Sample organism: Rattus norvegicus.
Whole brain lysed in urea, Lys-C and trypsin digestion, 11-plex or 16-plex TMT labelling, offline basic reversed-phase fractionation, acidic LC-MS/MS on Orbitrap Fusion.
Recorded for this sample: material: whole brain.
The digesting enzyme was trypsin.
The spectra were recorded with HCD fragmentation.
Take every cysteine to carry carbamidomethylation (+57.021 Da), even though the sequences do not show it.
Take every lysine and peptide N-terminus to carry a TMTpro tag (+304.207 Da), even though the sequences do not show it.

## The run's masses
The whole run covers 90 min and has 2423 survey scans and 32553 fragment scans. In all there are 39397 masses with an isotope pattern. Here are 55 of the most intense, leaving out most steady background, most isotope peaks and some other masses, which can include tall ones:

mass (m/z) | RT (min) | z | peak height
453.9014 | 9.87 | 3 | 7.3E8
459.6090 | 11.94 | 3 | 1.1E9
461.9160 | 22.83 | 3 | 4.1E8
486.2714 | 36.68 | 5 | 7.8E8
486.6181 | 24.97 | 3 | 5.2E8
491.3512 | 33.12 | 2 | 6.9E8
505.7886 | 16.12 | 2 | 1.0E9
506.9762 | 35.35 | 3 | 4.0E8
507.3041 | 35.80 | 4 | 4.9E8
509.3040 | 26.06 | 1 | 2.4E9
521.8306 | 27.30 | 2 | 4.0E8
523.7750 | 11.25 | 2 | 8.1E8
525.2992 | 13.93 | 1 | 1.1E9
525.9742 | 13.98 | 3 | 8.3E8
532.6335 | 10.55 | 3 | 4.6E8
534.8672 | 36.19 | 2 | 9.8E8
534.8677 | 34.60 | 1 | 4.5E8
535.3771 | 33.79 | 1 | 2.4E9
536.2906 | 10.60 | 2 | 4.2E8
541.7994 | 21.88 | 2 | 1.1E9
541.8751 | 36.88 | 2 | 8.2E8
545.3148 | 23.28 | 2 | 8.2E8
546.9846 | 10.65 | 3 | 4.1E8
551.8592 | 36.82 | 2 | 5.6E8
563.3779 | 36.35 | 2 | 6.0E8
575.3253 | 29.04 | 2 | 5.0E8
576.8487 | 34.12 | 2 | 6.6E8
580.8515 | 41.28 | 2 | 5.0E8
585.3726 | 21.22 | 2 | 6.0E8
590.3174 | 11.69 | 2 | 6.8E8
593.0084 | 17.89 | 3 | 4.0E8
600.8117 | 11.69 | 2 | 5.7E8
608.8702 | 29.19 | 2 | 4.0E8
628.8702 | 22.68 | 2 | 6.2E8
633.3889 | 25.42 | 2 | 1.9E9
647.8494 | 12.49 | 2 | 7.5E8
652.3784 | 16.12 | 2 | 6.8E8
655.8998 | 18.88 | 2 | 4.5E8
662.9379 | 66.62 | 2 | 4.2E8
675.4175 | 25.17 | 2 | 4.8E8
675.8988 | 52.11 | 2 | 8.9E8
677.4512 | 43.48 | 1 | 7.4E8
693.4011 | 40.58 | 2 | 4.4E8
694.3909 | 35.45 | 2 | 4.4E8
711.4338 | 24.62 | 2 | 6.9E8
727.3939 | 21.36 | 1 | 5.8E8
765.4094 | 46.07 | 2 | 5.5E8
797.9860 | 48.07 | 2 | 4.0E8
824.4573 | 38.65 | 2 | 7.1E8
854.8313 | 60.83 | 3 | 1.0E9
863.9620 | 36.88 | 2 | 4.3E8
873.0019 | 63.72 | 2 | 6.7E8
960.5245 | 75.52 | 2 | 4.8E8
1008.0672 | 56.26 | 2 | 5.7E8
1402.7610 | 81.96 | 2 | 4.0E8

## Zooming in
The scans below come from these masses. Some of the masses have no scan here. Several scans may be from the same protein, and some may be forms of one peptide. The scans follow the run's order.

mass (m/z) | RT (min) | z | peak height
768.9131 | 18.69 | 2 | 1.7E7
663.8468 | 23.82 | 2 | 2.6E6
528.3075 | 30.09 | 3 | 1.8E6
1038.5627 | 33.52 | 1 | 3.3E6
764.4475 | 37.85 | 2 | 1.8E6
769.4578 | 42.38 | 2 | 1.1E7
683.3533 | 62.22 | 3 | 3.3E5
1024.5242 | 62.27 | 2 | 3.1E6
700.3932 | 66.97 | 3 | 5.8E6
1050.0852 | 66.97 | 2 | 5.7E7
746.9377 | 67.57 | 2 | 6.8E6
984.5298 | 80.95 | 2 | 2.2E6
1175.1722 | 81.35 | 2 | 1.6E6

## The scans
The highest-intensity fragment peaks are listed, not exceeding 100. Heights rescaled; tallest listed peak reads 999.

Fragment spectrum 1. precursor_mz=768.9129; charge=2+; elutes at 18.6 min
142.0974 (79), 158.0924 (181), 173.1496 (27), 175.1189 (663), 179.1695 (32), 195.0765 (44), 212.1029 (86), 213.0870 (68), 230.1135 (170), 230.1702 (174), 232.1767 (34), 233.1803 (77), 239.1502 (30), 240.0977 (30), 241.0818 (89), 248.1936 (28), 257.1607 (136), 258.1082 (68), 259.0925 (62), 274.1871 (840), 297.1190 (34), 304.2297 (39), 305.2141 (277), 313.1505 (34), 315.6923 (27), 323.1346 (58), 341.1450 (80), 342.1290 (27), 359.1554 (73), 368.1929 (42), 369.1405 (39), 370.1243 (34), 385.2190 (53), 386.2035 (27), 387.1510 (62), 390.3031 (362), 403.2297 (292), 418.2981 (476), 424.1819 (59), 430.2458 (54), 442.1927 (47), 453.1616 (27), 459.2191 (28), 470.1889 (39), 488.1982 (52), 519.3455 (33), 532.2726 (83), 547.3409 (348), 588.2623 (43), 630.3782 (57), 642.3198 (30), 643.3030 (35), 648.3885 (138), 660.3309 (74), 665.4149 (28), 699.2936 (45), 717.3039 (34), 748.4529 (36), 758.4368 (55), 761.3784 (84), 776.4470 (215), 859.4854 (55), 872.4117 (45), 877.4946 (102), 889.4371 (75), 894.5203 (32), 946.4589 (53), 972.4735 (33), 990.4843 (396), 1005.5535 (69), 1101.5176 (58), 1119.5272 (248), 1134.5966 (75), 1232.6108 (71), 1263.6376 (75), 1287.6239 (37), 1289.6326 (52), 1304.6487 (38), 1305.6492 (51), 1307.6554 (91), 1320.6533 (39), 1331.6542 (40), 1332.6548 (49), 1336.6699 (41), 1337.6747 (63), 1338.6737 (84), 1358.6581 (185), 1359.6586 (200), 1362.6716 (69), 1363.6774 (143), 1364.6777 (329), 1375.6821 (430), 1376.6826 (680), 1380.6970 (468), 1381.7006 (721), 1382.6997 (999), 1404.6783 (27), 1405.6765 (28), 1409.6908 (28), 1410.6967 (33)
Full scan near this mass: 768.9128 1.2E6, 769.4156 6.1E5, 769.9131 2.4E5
Peak labels: y1+ +R at 175.1189, y2+ +V at 274.1871, y3+ +E at 403.2297, y4+ +E at 532.2726, y5+ +Q at 660.3309, y6+ +T at 761.3784, y7+ +Q at 889.4371, y8+ +T at 990.4843, y9+ +E at 1119.5272, b1+ +I at 418.2981, b2+ +E at 547.3409, b3+ +T at 648.3885, b4+ +Q at 776.4470, b5+ +T at 877.4946, b6+ +Q at 1005.5535, b7+ +E at 1134.5966, b8+ +E at 1263.6376, y1-NH3+ at 158.0924, y2-NH3+ at 257.1607, y3-H2O+ at 385.2190, y3-NH3+ at 386.2035, y5-H2O+ at 642.3198, y5-NH3+ at 643.3030, y7-NH3+ at 872.4117, y8-H2O+ at 972.4735, y9-H2O+ at 1101.5176, b3-H2O+ at 630.3782, b4-H2O+ at 758.4368, b5-H2O+ at 859.4854, a1+ at 390.3031, a2+ at 519.3455, a4+ at 748.4529, internal TQ-H2O at 212.1029, internal TQ at 230.1135, internal QE-H2O at 240.0977, internal EE-H2O at 241.0818, internal QE at 258.1082, internal EE at 259.0925, internal ETQ-H2O at 341.1450, internal ETQ at 359.1554, internal QEE-H2O at 369.1405, internal QEE at 387.1510, internal TQTQ at 459.2191, internal TQEE at 488.1982, cleaved tag at 305.2141
Peptide matches:
1. IETQTQEEVR, high, 99%
From: Secretogranin-2 (Scg2, P10362)

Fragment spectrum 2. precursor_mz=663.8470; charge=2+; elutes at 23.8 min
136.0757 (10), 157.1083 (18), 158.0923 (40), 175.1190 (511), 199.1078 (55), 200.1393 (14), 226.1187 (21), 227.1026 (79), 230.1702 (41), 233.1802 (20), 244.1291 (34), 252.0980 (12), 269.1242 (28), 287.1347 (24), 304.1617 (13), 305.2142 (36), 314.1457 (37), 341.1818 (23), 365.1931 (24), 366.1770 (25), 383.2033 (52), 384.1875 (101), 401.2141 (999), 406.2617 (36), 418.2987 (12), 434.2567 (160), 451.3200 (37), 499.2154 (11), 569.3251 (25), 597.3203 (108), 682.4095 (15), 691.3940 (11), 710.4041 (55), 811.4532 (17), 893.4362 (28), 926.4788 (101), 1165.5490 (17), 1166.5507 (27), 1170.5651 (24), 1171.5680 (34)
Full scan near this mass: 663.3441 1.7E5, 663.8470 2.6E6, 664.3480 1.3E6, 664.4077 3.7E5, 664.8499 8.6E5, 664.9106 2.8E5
Peak labels: y1+ +R at 175.1190, y2+ +E at 304.1617, y3+ +P at 401.2141, y7+ at 893.4362, b1+ +E at 434.2567, b2+ +Y at 597.3203, b3+ +I at 710.4041, b4+ +T at 811.4532, b5+ +D at 926.4788, y1-H2O+ at 157.1083, y1-NH3+ at 158.0923, y2-NH3+ at 287.1347, y3-H2O+ at 383.2033, y3-NH3+ at 384.1875, y4-NH3+ at 499.2154, a1+ at 406.2617, a2+ at 569.3251, a3+ at 682.4095, internal PE-CO at 199.1078, internal PE at 227.1026, imm Y at 136.0757, cleaved tag at 305.2142
Peptide matches:
1. EYITDPER, high, 99%
From: Deoxyhypusine hydroxylase (Dohh, Q5PPJ4)

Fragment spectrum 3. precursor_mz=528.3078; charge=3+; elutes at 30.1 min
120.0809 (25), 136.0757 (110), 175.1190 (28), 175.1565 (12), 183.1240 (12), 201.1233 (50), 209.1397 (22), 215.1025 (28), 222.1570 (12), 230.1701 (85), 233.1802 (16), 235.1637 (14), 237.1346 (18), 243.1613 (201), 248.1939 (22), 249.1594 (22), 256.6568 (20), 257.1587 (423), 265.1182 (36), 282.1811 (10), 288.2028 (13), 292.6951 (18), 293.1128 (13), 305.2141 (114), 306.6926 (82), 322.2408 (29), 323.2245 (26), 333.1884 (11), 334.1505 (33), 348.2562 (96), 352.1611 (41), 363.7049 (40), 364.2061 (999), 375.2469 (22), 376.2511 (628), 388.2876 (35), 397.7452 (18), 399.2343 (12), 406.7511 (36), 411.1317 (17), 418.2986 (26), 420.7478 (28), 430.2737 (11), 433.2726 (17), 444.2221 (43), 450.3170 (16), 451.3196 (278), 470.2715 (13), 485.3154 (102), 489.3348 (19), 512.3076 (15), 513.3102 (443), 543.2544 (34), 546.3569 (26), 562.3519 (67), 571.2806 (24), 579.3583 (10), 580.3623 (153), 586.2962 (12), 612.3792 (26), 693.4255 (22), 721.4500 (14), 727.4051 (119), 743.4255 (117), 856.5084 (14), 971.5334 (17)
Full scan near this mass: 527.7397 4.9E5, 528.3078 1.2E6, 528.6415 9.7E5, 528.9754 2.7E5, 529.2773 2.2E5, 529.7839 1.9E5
Peak labels: y1+ +K at 451.3196, y2+ +E at 580.3623, y3+ +Y at 743.4255, y4+ +I at 856.5084, y5+ +D at 971.5334, b1+ +A at 376.2511, b2+ +H at 513.3102, b2++ at 257.1587, b3+ +V at 612.3792, b3++ at 306.6926, b4+ +D at 727.4051, b4++ at 364.2061, b5++ +I at 420.7478, y2-H2O+ at 562.3519, y3-NH3++ at 363.7049, a1+ at 348.2562, a2+ at 485.3154, internal HV-CO at 209.1397, internal VD at 215.1025, internal HV at 237.1346, internal YE-CO at 265.1182, internal YE at 293.1128, internal HVD at 352.1611, imm Y at 136.0757, cleaved tag at 305.2141
Peptide matches:
1. AHVDIYEK, high, 99%
From: NADPH:adrenodoxin oxidoreductase, mitochondrial (Fdxr, P56522)

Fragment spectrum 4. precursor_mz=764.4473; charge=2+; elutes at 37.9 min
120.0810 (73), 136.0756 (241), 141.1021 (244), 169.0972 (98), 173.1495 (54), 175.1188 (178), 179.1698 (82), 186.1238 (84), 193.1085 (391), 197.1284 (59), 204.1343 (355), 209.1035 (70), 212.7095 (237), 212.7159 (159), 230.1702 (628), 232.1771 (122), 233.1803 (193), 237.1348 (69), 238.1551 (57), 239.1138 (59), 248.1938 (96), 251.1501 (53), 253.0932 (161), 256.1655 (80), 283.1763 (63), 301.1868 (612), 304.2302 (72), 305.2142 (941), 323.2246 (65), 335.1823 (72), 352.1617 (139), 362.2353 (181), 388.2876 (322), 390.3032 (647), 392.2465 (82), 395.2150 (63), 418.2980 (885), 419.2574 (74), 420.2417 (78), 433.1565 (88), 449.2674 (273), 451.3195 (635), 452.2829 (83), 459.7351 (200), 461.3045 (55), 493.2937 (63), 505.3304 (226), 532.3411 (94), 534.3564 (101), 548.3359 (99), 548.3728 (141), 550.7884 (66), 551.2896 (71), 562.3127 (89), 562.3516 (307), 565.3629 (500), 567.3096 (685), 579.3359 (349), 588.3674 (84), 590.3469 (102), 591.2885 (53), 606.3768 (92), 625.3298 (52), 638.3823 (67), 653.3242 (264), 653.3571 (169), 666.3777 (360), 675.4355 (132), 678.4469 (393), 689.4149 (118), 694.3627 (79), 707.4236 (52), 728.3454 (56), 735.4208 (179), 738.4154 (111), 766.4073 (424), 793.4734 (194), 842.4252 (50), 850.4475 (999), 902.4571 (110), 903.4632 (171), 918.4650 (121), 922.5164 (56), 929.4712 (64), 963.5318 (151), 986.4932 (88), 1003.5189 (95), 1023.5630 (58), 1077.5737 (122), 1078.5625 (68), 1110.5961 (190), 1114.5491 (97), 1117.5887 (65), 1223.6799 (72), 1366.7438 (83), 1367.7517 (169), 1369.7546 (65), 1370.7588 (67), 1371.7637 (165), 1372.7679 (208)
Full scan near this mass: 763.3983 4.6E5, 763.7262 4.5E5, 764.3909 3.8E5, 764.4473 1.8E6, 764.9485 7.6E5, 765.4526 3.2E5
Peak labels: y1+ +K at 451.3195, y2+ +N at 565.3629, y3+ +I at 678.4469, y4+ +D at 793.4734, y5+ +E at 922.5164, y6+ +T at 1023.5630, y7+ +S at 1110.5961, b1+ +I at 418.2980, b2+ +S at 505.3304, b3+ +T at 606.3768, b4+ +E at 735.4208, b5+ +D at 850.4475, b6+ +I at 963.5318, b7+ +N at 1077.5737, y2-NH3+ at 548.3359, b3-H2O+ at 588.3674, a1+ at 390.3032, a4+ at 707.4236, internal STED at 433.1565, cleaved tag at 305.2142
Peptide matches:
1. ISTEDINK, high, 99%
From: ubiquitinyl hydrolase 1 (Usp11, A0A8L2QN44)

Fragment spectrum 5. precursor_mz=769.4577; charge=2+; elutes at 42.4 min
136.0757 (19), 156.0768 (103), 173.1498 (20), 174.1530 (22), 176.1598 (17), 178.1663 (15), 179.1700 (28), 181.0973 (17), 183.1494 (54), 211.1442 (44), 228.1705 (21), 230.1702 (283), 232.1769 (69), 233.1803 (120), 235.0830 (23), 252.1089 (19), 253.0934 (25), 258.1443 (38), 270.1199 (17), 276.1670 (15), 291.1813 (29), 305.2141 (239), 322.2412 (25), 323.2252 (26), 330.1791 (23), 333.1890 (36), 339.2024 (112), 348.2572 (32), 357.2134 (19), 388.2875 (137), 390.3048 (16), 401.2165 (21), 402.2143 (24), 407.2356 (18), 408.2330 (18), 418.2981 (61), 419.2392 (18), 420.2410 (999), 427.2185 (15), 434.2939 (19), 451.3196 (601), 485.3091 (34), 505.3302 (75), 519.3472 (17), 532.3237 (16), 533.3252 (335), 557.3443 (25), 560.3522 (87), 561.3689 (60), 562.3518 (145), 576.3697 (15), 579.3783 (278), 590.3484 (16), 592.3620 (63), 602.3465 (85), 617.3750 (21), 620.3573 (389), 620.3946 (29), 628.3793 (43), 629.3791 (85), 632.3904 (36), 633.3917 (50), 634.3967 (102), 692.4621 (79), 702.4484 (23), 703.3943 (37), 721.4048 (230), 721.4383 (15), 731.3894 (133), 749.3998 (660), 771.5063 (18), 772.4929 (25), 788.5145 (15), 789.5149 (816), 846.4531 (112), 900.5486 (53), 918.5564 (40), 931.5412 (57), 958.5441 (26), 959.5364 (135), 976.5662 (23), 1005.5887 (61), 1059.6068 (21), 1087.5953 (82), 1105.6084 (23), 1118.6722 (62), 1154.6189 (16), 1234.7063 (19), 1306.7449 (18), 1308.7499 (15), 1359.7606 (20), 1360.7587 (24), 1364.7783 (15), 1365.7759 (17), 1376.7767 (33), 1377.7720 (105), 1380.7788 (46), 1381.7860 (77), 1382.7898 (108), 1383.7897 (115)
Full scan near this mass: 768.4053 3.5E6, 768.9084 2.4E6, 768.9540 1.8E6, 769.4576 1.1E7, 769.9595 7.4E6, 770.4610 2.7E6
Peak labels: y1+ +K at 451.3196, y2+ +Q at 579.3783, y3+ +L at 692.4621, y4+ +P at 789.5149, y5+ +E at 918.5564, y6+ +S at 1005.5887, y7+ +L at 1118.6722, b1+ +D at 420.2410, b2+ +L at 533.3252, b3+ +S at 620.3573, b4+ +E at 749.3998, b5+ +P at 846.4531, b6+ +L at 959.5364, b7+ +Q at 1087.5953, y1-NH3+ at 434.2939, y2-H2O+ at 561.3689, y2-NH3+ at 562.3518, y4-H2O+ at 771.5063, y4-NH3+ at 772.4929, y5-H2O+ at 900.5486, b3-H2O+ at 602.3465, b4-H2O+ at 731.3894, a2+ at 505.3302, a3+ at 592.3620, a4+ at 721.4048, a6+ at 931.5412, a7+ at 1059.6068, internal PL-CO at 183.1494, internal PL at 211.1442, internal PLQ at 339.2024, internal LSEP at 427.2185, cleaved tag at 305.2141
Peptide matches:
1. DLSEPLQK, high, 99%
From: Bcl2-like 13 (Bcl2l13, A0A8I6ABQ2)

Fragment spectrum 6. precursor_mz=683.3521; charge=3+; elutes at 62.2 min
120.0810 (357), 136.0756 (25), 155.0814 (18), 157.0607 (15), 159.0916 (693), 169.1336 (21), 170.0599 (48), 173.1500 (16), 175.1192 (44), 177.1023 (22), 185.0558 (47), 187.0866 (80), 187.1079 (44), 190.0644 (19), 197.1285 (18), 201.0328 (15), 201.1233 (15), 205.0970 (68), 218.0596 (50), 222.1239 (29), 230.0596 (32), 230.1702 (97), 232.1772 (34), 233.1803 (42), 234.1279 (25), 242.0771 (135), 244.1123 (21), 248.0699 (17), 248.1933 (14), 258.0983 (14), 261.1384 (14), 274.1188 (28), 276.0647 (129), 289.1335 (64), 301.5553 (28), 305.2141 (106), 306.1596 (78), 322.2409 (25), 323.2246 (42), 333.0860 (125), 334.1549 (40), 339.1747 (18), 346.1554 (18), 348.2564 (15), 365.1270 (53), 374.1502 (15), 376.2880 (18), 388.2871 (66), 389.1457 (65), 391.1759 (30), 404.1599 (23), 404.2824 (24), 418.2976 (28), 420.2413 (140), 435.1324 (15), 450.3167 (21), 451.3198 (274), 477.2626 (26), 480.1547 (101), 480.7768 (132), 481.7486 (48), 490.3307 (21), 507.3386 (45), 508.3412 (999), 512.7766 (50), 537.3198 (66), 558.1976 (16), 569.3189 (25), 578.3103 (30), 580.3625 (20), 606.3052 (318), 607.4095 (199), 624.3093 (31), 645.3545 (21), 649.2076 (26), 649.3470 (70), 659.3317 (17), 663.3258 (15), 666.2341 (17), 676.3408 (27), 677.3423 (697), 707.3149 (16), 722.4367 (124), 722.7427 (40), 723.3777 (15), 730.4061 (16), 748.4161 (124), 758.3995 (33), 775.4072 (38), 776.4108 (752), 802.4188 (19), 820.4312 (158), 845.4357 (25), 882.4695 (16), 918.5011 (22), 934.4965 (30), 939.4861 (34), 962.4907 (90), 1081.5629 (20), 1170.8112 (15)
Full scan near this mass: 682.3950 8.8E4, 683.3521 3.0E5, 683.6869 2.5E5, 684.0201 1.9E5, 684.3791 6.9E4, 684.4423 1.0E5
Peak labels: y1+ +K at 451.3198, y2+ +G at 508.3412, y3+ +V at 607.4095, y4+ +D at 722.4367, y5+ +C at 882.4695, y6+ +G at 939.4861, b1+ +D at 420.2413, b2+ +G at 477.2626, b3+ +E at 606.3052, b4+ +A at 677.3423, b5+ +V at 776.4108, b6+ +W at 962.4907, y2-H2O+ at 490.3307, b4-H2O+ at 659.3317, b5-H2O+ at 758.3995, a3+ at 578.3103, a4+ at 649.3470, a5+ at 748.4161, a6+ at 934.4965, internal FG-CO at 177.1023, internal GC-CO at 190.0644, internal FG at 205.0970, internal GC at 218.0596, internal CD-CO at 248.0699, internal CD at 276.0647, internal WF-CO at 306.1596, internal GCD at 333.0860, internal WF at 334.1549, internal FGC at 365.1270, internal WFG at 391.1759, internal FGCD at 480.1547, imm F at 120.0810, imm W at 159.0916, cleaved tag at 305.2141
Peptide matches:
1. DGEAVWFGCDVGK, high, 99%
From: Bleomycin hydrolase (Blmh, P70645)

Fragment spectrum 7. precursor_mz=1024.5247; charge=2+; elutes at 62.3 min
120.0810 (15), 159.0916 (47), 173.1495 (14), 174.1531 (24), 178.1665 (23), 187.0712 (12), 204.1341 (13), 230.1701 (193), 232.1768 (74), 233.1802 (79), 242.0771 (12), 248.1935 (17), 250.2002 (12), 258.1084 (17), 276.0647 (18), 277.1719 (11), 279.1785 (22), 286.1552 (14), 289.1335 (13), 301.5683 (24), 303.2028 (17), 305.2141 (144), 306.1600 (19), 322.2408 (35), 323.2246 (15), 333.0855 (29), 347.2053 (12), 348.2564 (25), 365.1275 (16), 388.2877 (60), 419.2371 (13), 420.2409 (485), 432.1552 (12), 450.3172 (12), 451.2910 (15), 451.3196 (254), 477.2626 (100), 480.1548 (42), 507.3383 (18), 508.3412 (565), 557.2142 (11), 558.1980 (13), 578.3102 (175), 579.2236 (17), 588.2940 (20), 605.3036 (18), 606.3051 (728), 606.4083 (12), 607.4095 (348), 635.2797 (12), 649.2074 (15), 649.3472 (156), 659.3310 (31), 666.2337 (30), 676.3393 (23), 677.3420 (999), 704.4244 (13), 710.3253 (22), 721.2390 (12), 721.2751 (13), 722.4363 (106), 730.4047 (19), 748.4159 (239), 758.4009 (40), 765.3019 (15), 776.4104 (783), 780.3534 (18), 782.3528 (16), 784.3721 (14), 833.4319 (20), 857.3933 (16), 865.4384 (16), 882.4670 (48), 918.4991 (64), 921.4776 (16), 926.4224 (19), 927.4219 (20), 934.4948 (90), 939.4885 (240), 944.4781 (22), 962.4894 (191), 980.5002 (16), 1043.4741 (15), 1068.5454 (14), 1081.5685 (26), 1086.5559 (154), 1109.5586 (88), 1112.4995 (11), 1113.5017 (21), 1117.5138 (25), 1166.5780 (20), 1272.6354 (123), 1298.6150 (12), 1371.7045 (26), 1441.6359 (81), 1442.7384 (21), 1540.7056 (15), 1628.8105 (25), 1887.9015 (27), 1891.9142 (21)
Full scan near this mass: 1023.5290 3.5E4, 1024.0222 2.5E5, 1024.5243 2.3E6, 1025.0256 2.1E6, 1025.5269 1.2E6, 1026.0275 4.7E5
The same neutral mass as scan 6, at another charge and at about the same time. The peaks in common include that scan's b5+, b6+, y1+, y2+, y3+, y4+, y5+ and y6+.
Peak labels: y1+ +K at 451.3196, y2+ +G at 508.3412, y3+ +V at 607.4095, y4+ +D at 722.4363, y5+ +C at 882.4670, y6+ +G at 939.4885, y7+ +F at 1086.5559, y8+ +W at 1272.6354, y9+ +V at 1371.7045, y10+ +A at 1442.7384, y12+ +GE at 1628.8105, b1+ +D at 420.2409, b2+ +G at 477.2626, b3+ +E at 606.3051, b4+ +A at 677.3420, b5+ +V at 776.4104, b6+ +W at 962.4894, b7+ +F at 1109.5586, b8+ +G at 1166.5780, b10+ +CD at 1441.6359, b11+ +V at 1540.7056, y4-H2O+ at 704.4244, y5-NH3+ at 865.4384, y6-H2O+ at 921.4776, y7-H2O+ at 1068.5454, b3-H2O+ at 588.2940, b4-H2O+ at 659.3310, b5-H2O+ at 758.4009, b6-H2O+ at 944.4781, a3+ at 578.3102, a4+ at 649.3472, a5+ at 748.4159, a6+ at 934.4948, a7+ at 1081.5685, internal GE at 187.0712, internal GEA at 258.1084, internal CD at 276.0647, internal VW at 286.1552, internal GCD at 333.0855, internal FGC at 365.1275, internal GCDV at 432.1552, internal FGCD at 480.1548, imm F at 120.0810, imm W at 159.0916, cleaved tag at 305.2141
Peptide matches:
1. DGEAVWFGCDVGK, high, 99%
From: Bleomycin hydrolase (Blmh, P70645)

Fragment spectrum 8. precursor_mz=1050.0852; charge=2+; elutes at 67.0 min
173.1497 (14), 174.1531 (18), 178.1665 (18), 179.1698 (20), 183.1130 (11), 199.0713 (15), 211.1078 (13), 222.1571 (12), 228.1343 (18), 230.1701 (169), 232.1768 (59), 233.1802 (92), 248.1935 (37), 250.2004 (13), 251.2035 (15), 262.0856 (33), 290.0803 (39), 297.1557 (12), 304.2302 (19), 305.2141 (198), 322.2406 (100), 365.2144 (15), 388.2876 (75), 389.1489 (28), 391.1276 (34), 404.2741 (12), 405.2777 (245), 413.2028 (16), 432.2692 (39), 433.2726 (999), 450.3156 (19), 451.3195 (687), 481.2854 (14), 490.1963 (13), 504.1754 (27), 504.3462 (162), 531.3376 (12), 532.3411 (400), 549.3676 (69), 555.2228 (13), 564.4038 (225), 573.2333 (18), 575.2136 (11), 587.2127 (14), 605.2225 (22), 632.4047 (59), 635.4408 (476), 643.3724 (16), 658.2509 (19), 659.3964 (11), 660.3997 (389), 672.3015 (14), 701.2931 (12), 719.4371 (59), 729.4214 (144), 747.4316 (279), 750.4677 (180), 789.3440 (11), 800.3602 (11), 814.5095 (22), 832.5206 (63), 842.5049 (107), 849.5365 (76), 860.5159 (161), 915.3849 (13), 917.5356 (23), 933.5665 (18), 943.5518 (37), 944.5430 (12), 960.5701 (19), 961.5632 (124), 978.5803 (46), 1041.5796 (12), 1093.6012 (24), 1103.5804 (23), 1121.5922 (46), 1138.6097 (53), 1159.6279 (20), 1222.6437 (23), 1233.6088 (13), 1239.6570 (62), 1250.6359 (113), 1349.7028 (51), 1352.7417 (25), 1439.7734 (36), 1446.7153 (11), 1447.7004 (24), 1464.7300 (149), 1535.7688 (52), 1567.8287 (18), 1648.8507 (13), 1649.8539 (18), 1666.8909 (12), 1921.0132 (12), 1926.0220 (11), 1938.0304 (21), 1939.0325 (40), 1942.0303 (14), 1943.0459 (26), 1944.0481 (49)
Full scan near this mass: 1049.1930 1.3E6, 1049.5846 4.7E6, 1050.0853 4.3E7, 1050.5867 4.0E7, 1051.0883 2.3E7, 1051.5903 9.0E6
Peak labels: y1+ +K at 451.3195, y2+ +L at 564.4038, y3+ +A at 635.4408, y4+ +D at 750.4677, y5+ +V at 849.5365, y6+ +E at 978.5803, y7+ +C at 1138.6097, y8+ +T at 1239.6570, y9+ +L at 1352.7417, y10+ +S at 1439.7734, y11+ +Q at 1567.8287, y12+ +V at 1666.8909, b1+ +Q at 433.2726, b2+ +V at 532.3411, b3+ +Q at 660.3997, b4+ +S at 747.4316, b5+ +L at 860.5159, b6+ +T at 961.5632, b7+ +C at 1121.5922, b8+ +E at 1250.6359, b9+ +V at 1349.7028, b10+ +D at 1464.7300, b11+ +A at 1535.7688, b12+ +L at 1648.8507, y6-H2O+ at 960.5701, b3-NH3+ at 643.3724, b4-H2O+ at 729.4214, b5-H2O+ at 842.5049, b6-H2O+ at 943.5518, b6-NH3+ at 944.5430, b7-H2O+ at 1103.5804, b8-NH3+ at 1233.6088, b10-H2O+ at 1446.7153, b10-NH3+ at 1447.7004, a1+ at 405.2777, a2+ at 504.3462, a3+ at 632.4047, a4+ at 719.4371, a5+ at 832.5206, a6+ at 933.5665, a7+ at 1093.6012, a8+ at 1222.6437, parent-NH3++ at 1041.5796, internal VQ at 228.1343, internal TC at 262.0856, internal CE at 290.0803, internal CEV at 389.1489, internal TCE at 391.1276, internal TCEV at 490.1963, internal CEVD at 504.1754, cleaved tag at 305.2141, b12+ isotope at 1649.8539
Peptide matches:
1. QVQSLTCEVDALK, high, 99%
From: Vimentin (Vim, P31000)

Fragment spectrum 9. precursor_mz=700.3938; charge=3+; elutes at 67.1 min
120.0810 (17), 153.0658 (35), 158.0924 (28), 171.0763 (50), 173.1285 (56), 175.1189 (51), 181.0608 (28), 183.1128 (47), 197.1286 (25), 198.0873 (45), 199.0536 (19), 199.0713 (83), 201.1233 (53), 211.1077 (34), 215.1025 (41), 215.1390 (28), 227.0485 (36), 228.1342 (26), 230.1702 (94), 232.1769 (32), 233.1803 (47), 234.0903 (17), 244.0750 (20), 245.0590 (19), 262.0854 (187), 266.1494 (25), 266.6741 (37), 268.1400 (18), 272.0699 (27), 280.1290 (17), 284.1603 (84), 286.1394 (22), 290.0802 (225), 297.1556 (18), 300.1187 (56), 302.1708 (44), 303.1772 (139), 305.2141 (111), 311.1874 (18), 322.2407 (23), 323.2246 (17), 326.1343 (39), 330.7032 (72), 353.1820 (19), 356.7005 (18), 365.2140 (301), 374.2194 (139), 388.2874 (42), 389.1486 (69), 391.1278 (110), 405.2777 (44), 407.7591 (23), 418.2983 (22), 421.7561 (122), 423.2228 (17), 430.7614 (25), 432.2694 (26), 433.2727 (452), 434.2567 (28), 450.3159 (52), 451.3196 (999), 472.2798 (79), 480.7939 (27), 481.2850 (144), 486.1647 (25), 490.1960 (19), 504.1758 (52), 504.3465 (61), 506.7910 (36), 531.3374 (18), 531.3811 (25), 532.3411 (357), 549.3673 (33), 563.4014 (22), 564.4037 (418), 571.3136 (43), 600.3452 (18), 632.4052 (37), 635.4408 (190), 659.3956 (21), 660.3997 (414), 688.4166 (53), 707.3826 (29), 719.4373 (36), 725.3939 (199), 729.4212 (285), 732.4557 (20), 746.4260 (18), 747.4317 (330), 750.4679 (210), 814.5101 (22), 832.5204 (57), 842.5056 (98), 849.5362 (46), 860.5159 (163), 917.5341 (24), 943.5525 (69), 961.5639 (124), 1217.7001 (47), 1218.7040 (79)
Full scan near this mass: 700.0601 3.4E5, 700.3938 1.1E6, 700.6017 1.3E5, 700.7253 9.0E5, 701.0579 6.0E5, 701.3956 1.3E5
Same neutral mass as scan 8, at another charge and at about the same time. Shared peaks include that scan's b4+, b5+, b6+, y1+, y2+, y3+, y4+ and y5+.
Peak labels: y1+ +K at 451.3196, y2+ +L at 564.4037, y3+ +A at 635.4408, y4+ +D at 750.4679, y5+ +V at 849.5362, b1+ +Q at 433.2727, b2+ +V at 532.3411, b3+ +Q at 660.3997, b4+ +S at 747.4317, b5+ +L at 860.5159, b6+ +T at 961.5639, y4-H2O+ at 732.4557, y6-NH3++ at 481.2850, b4-H2O+ at 729.4212, b5-H2O+ at 842.5056, b6-H2O+ at 943.5525, a1+ at 405.2777, a2+ at 504.3465, a3+ at 632.4052, a4+ at 719.4373, a5+ at 832.5204, internal SL-CO at 173.1285, internal SL-H2O at 183.1128, internal LT-H2O at 197.1286, internal SL at 201.1233, internal VD at 215.1025, internal LT at 215.1390, internal VQ at 228.1342, internal TC-CO at 234.0903, internal TC-H2O at 244.0750, internal TC at 262.0854, internal CE-H2O at 272.0699, internal SLT-H2O at 284.1603, internal VDA at 286.1394, internal CE at 290.0802, internal SLT at 302.1708, internal CEV at 389.1486, internal TCE at 391.1278, internal TCEV at 490.1960, internal CEVD at 504.1758, cleaved tag at 305.2141
Peptide matches:
1. QVQSLTCEVDALK, high, 99%
From: Vimentin (Vim, P31000)

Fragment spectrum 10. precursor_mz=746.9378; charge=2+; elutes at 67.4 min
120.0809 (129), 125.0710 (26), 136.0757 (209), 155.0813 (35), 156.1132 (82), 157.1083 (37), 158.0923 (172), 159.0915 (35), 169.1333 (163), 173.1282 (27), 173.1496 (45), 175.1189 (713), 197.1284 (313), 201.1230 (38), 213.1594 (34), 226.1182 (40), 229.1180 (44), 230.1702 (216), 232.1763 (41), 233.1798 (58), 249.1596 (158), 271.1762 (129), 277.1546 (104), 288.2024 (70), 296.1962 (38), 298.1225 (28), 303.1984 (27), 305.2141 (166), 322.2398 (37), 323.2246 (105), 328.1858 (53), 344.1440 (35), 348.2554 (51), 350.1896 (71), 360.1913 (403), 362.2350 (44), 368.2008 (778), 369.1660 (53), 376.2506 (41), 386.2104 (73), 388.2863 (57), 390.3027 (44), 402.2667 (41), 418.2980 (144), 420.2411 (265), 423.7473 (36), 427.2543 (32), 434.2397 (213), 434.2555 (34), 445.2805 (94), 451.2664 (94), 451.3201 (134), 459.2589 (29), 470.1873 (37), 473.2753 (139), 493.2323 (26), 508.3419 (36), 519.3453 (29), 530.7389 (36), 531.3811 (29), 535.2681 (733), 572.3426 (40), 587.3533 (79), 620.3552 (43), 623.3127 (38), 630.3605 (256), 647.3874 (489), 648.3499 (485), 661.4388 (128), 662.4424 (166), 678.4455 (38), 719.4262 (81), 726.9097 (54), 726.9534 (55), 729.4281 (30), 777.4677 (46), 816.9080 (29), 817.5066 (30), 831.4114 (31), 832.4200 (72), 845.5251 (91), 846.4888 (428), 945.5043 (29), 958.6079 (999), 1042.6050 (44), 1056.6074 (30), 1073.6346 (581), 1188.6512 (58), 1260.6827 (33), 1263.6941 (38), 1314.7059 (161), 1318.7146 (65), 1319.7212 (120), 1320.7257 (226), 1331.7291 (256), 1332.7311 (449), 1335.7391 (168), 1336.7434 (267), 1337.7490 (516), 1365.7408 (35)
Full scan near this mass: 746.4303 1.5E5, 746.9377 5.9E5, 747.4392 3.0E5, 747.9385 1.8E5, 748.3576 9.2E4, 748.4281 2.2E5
Peak labels: y1+ +R at 175.1189, y2+ +L at 288.2024, y3+ +Y at 451.2664, y5+ +PV at 647.3874, y7+ +VV at 845.5251, y8+ +I at 958.6079, y9+ +D at 1073.6346, b1+ +D at 420.2411, b2+ +D at 535.2681, b3+ +I at 648.3499, b5+ +VV at 846.4888, b7+ +PV at 1042.6050, y1-H2O+ at 157.1083, y1-NH3+ at 158.0923, y2-NH3+ at 271.1762, y3-NH3+ at 434.2397, y5-NH3+ at 630.3605, y6-NH3+ at 729.4281, y9-NH3+ at 1056.6074, a3+ at 620.3552, internal VP-CO at 169.1333, internal VP at 197.1284, internal DI-CO at 201.1230, internal IV at 213.1594, internal DI at 229.1180, internal YL-CO at 249.1596, internal YL at 277.1546, internal VVP at 296.1962, internal DIV at 328.1858, internal PVY at 360.1913, internal DIVV at 427.2543, internal VPVY at 459.2589, internal PVYL at 473.2753, imm Y at 136.0757, cleaved tag at 305.2141
Peptide matches:
1. DDIVVPVYLR, high, 99%
From: ubiquitinyl hydrolase 1 (Usp11, A0A8L2QN44)

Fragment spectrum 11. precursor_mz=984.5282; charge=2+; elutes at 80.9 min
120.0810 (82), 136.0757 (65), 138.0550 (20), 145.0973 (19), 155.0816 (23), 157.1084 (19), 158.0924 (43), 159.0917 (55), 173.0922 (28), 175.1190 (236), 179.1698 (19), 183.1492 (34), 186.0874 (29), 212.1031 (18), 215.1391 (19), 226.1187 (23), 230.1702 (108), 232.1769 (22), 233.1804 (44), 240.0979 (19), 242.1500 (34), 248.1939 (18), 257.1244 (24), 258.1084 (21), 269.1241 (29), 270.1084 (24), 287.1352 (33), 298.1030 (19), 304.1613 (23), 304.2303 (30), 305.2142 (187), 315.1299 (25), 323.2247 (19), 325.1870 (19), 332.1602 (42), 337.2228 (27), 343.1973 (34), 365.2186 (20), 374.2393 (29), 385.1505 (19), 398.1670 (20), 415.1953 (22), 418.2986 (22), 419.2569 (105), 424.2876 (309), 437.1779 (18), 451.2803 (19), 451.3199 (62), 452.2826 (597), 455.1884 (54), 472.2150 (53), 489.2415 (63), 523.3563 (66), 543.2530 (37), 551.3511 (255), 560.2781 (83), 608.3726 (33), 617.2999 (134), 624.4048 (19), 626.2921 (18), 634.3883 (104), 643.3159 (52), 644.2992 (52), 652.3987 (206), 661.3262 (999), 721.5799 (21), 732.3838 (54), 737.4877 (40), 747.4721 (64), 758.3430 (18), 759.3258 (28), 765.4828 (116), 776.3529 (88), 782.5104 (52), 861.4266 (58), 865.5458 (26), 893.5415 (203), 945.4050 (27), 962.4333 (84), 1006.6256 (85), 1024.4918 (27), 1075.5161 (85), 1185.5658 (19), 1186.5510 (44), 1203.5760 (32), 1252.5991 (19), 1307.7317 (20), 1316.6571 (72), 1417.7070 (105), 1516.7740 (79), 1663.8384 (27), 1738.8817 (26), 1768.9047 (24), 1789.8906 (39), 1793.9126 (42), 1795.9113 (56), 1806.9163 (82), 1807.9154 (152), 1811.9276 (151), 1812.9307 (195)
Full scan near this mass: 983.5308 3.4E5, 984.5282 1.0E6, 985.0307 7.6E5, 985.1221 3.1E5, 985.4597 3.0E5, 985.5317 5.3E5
Peak labels: y1+ +R at 175.1190, y2+ +E at 304.1613, y4+ +GQ at 489.2415, y5+ +A at 560.2781, y6+ +T at 661.3262, y7+ +D at 776.3529, y8+ +W at 962.4333, y9+ +I at 1075.5161, y10+ +Q at 1203.5760, y11+ +L at 1316.6571, y12+ +T at 1417.7070, y13+ +V at 1516.7740, b1+ +F at 452.2826, b2+ +V at 551.3511, b3+ +T at 652.3987, b4+ +L at 765.4828, b5+ +Q at 893.5415, b6+ +I at 1006.6256, b8+ +WD at 1307.7317, y1-H2O+ at 157.1084, y1-NH3+ at 158.0924, y2-NH3+ at 287.1352, y3-NH3+ at 415.1953, y4-NH3+ at 472.2150, y5-NH3+ at 543.2530, y6-H2O+ at 643.3159, y6-NH3+ at 644.2992, y7-H2O+ at 758.3430, y7-NH3+ at 759.3258, y8-NH3+ at 945.4050, y10-H2O+ at 1185.5658, y10-NH3+ at 1186.5510, b3-H2O+ at 634.3883, b4-H2O+ at 747.4721, a1+ at 424.2876, a2+ at 523.3563, a3+ at 624.4048, a4+ at 737.4877, a5+ at 865.5458, internal TA-CO at 145.0973, internal TA-H2O at 155.0816, internal TA at 173.0922, internal GQ at 186.0874, internal TL at 215.1391, internal QE-H2O at 240.0979, internal LQ at 242.1500, internal AGQ at 257.1244, internal QE at 258.1084, internal GQE at 315.1299, internal TLQ-H2O at 325.1870, internal TLQ at 343.1973, imm F at 120.0810, imm W at 159.0917, cleaved tag at 305.2142
Peptide matches:
1. FVTLQIWDTAGQER, high, 99%
From: small monomeric GTPase (Rab9b, D3ZP15)

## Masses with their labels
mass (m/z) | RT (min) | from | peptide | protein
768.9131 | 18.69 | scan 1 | IETQTQEEVR | Scg2
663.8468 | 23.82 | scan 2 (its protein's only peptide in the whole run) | EYITDPER | Dohh (rests on one peptide)
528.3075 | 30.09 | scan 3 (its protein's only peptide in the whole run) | AHVDIYEK | Fdxr (rests on one peptide)
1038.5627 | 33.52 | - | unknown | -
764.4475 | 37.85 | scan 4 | ISTEDINK | Usp11
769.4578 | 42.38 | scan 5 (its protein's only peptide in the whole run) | DLSEPLQK | Bcl2l13 (rests on one peptide)
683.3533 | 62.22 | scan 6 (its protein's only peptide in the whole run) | DGEAVWFGCDVGK | Blmh (rests on one peptide)
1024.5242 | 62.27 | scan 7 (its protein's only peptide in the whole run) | DGEAVWFGCDVGK | Blmh (rests on one peptide)
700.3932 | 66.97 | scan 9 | QVQSLTCEVDALK | Vim
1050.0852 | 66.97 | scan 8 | QVQSLTCEVDALK | Vim
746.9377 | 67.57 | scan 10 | DDIVVPVYLR | Usp11
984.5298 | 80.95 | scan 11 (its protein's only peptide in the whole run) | FVTLQIWDTAGQER | Rab9b (rests on one peptide)
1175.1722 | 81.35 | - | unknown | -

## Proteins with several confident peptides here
- Scans 4 and 10: 2 peptides of ubiquitinyl hydrolase 1 (Usp11, A0A8L2QN44). These scans cover residues 109-116 and 1029-1038 of its 1416 residues.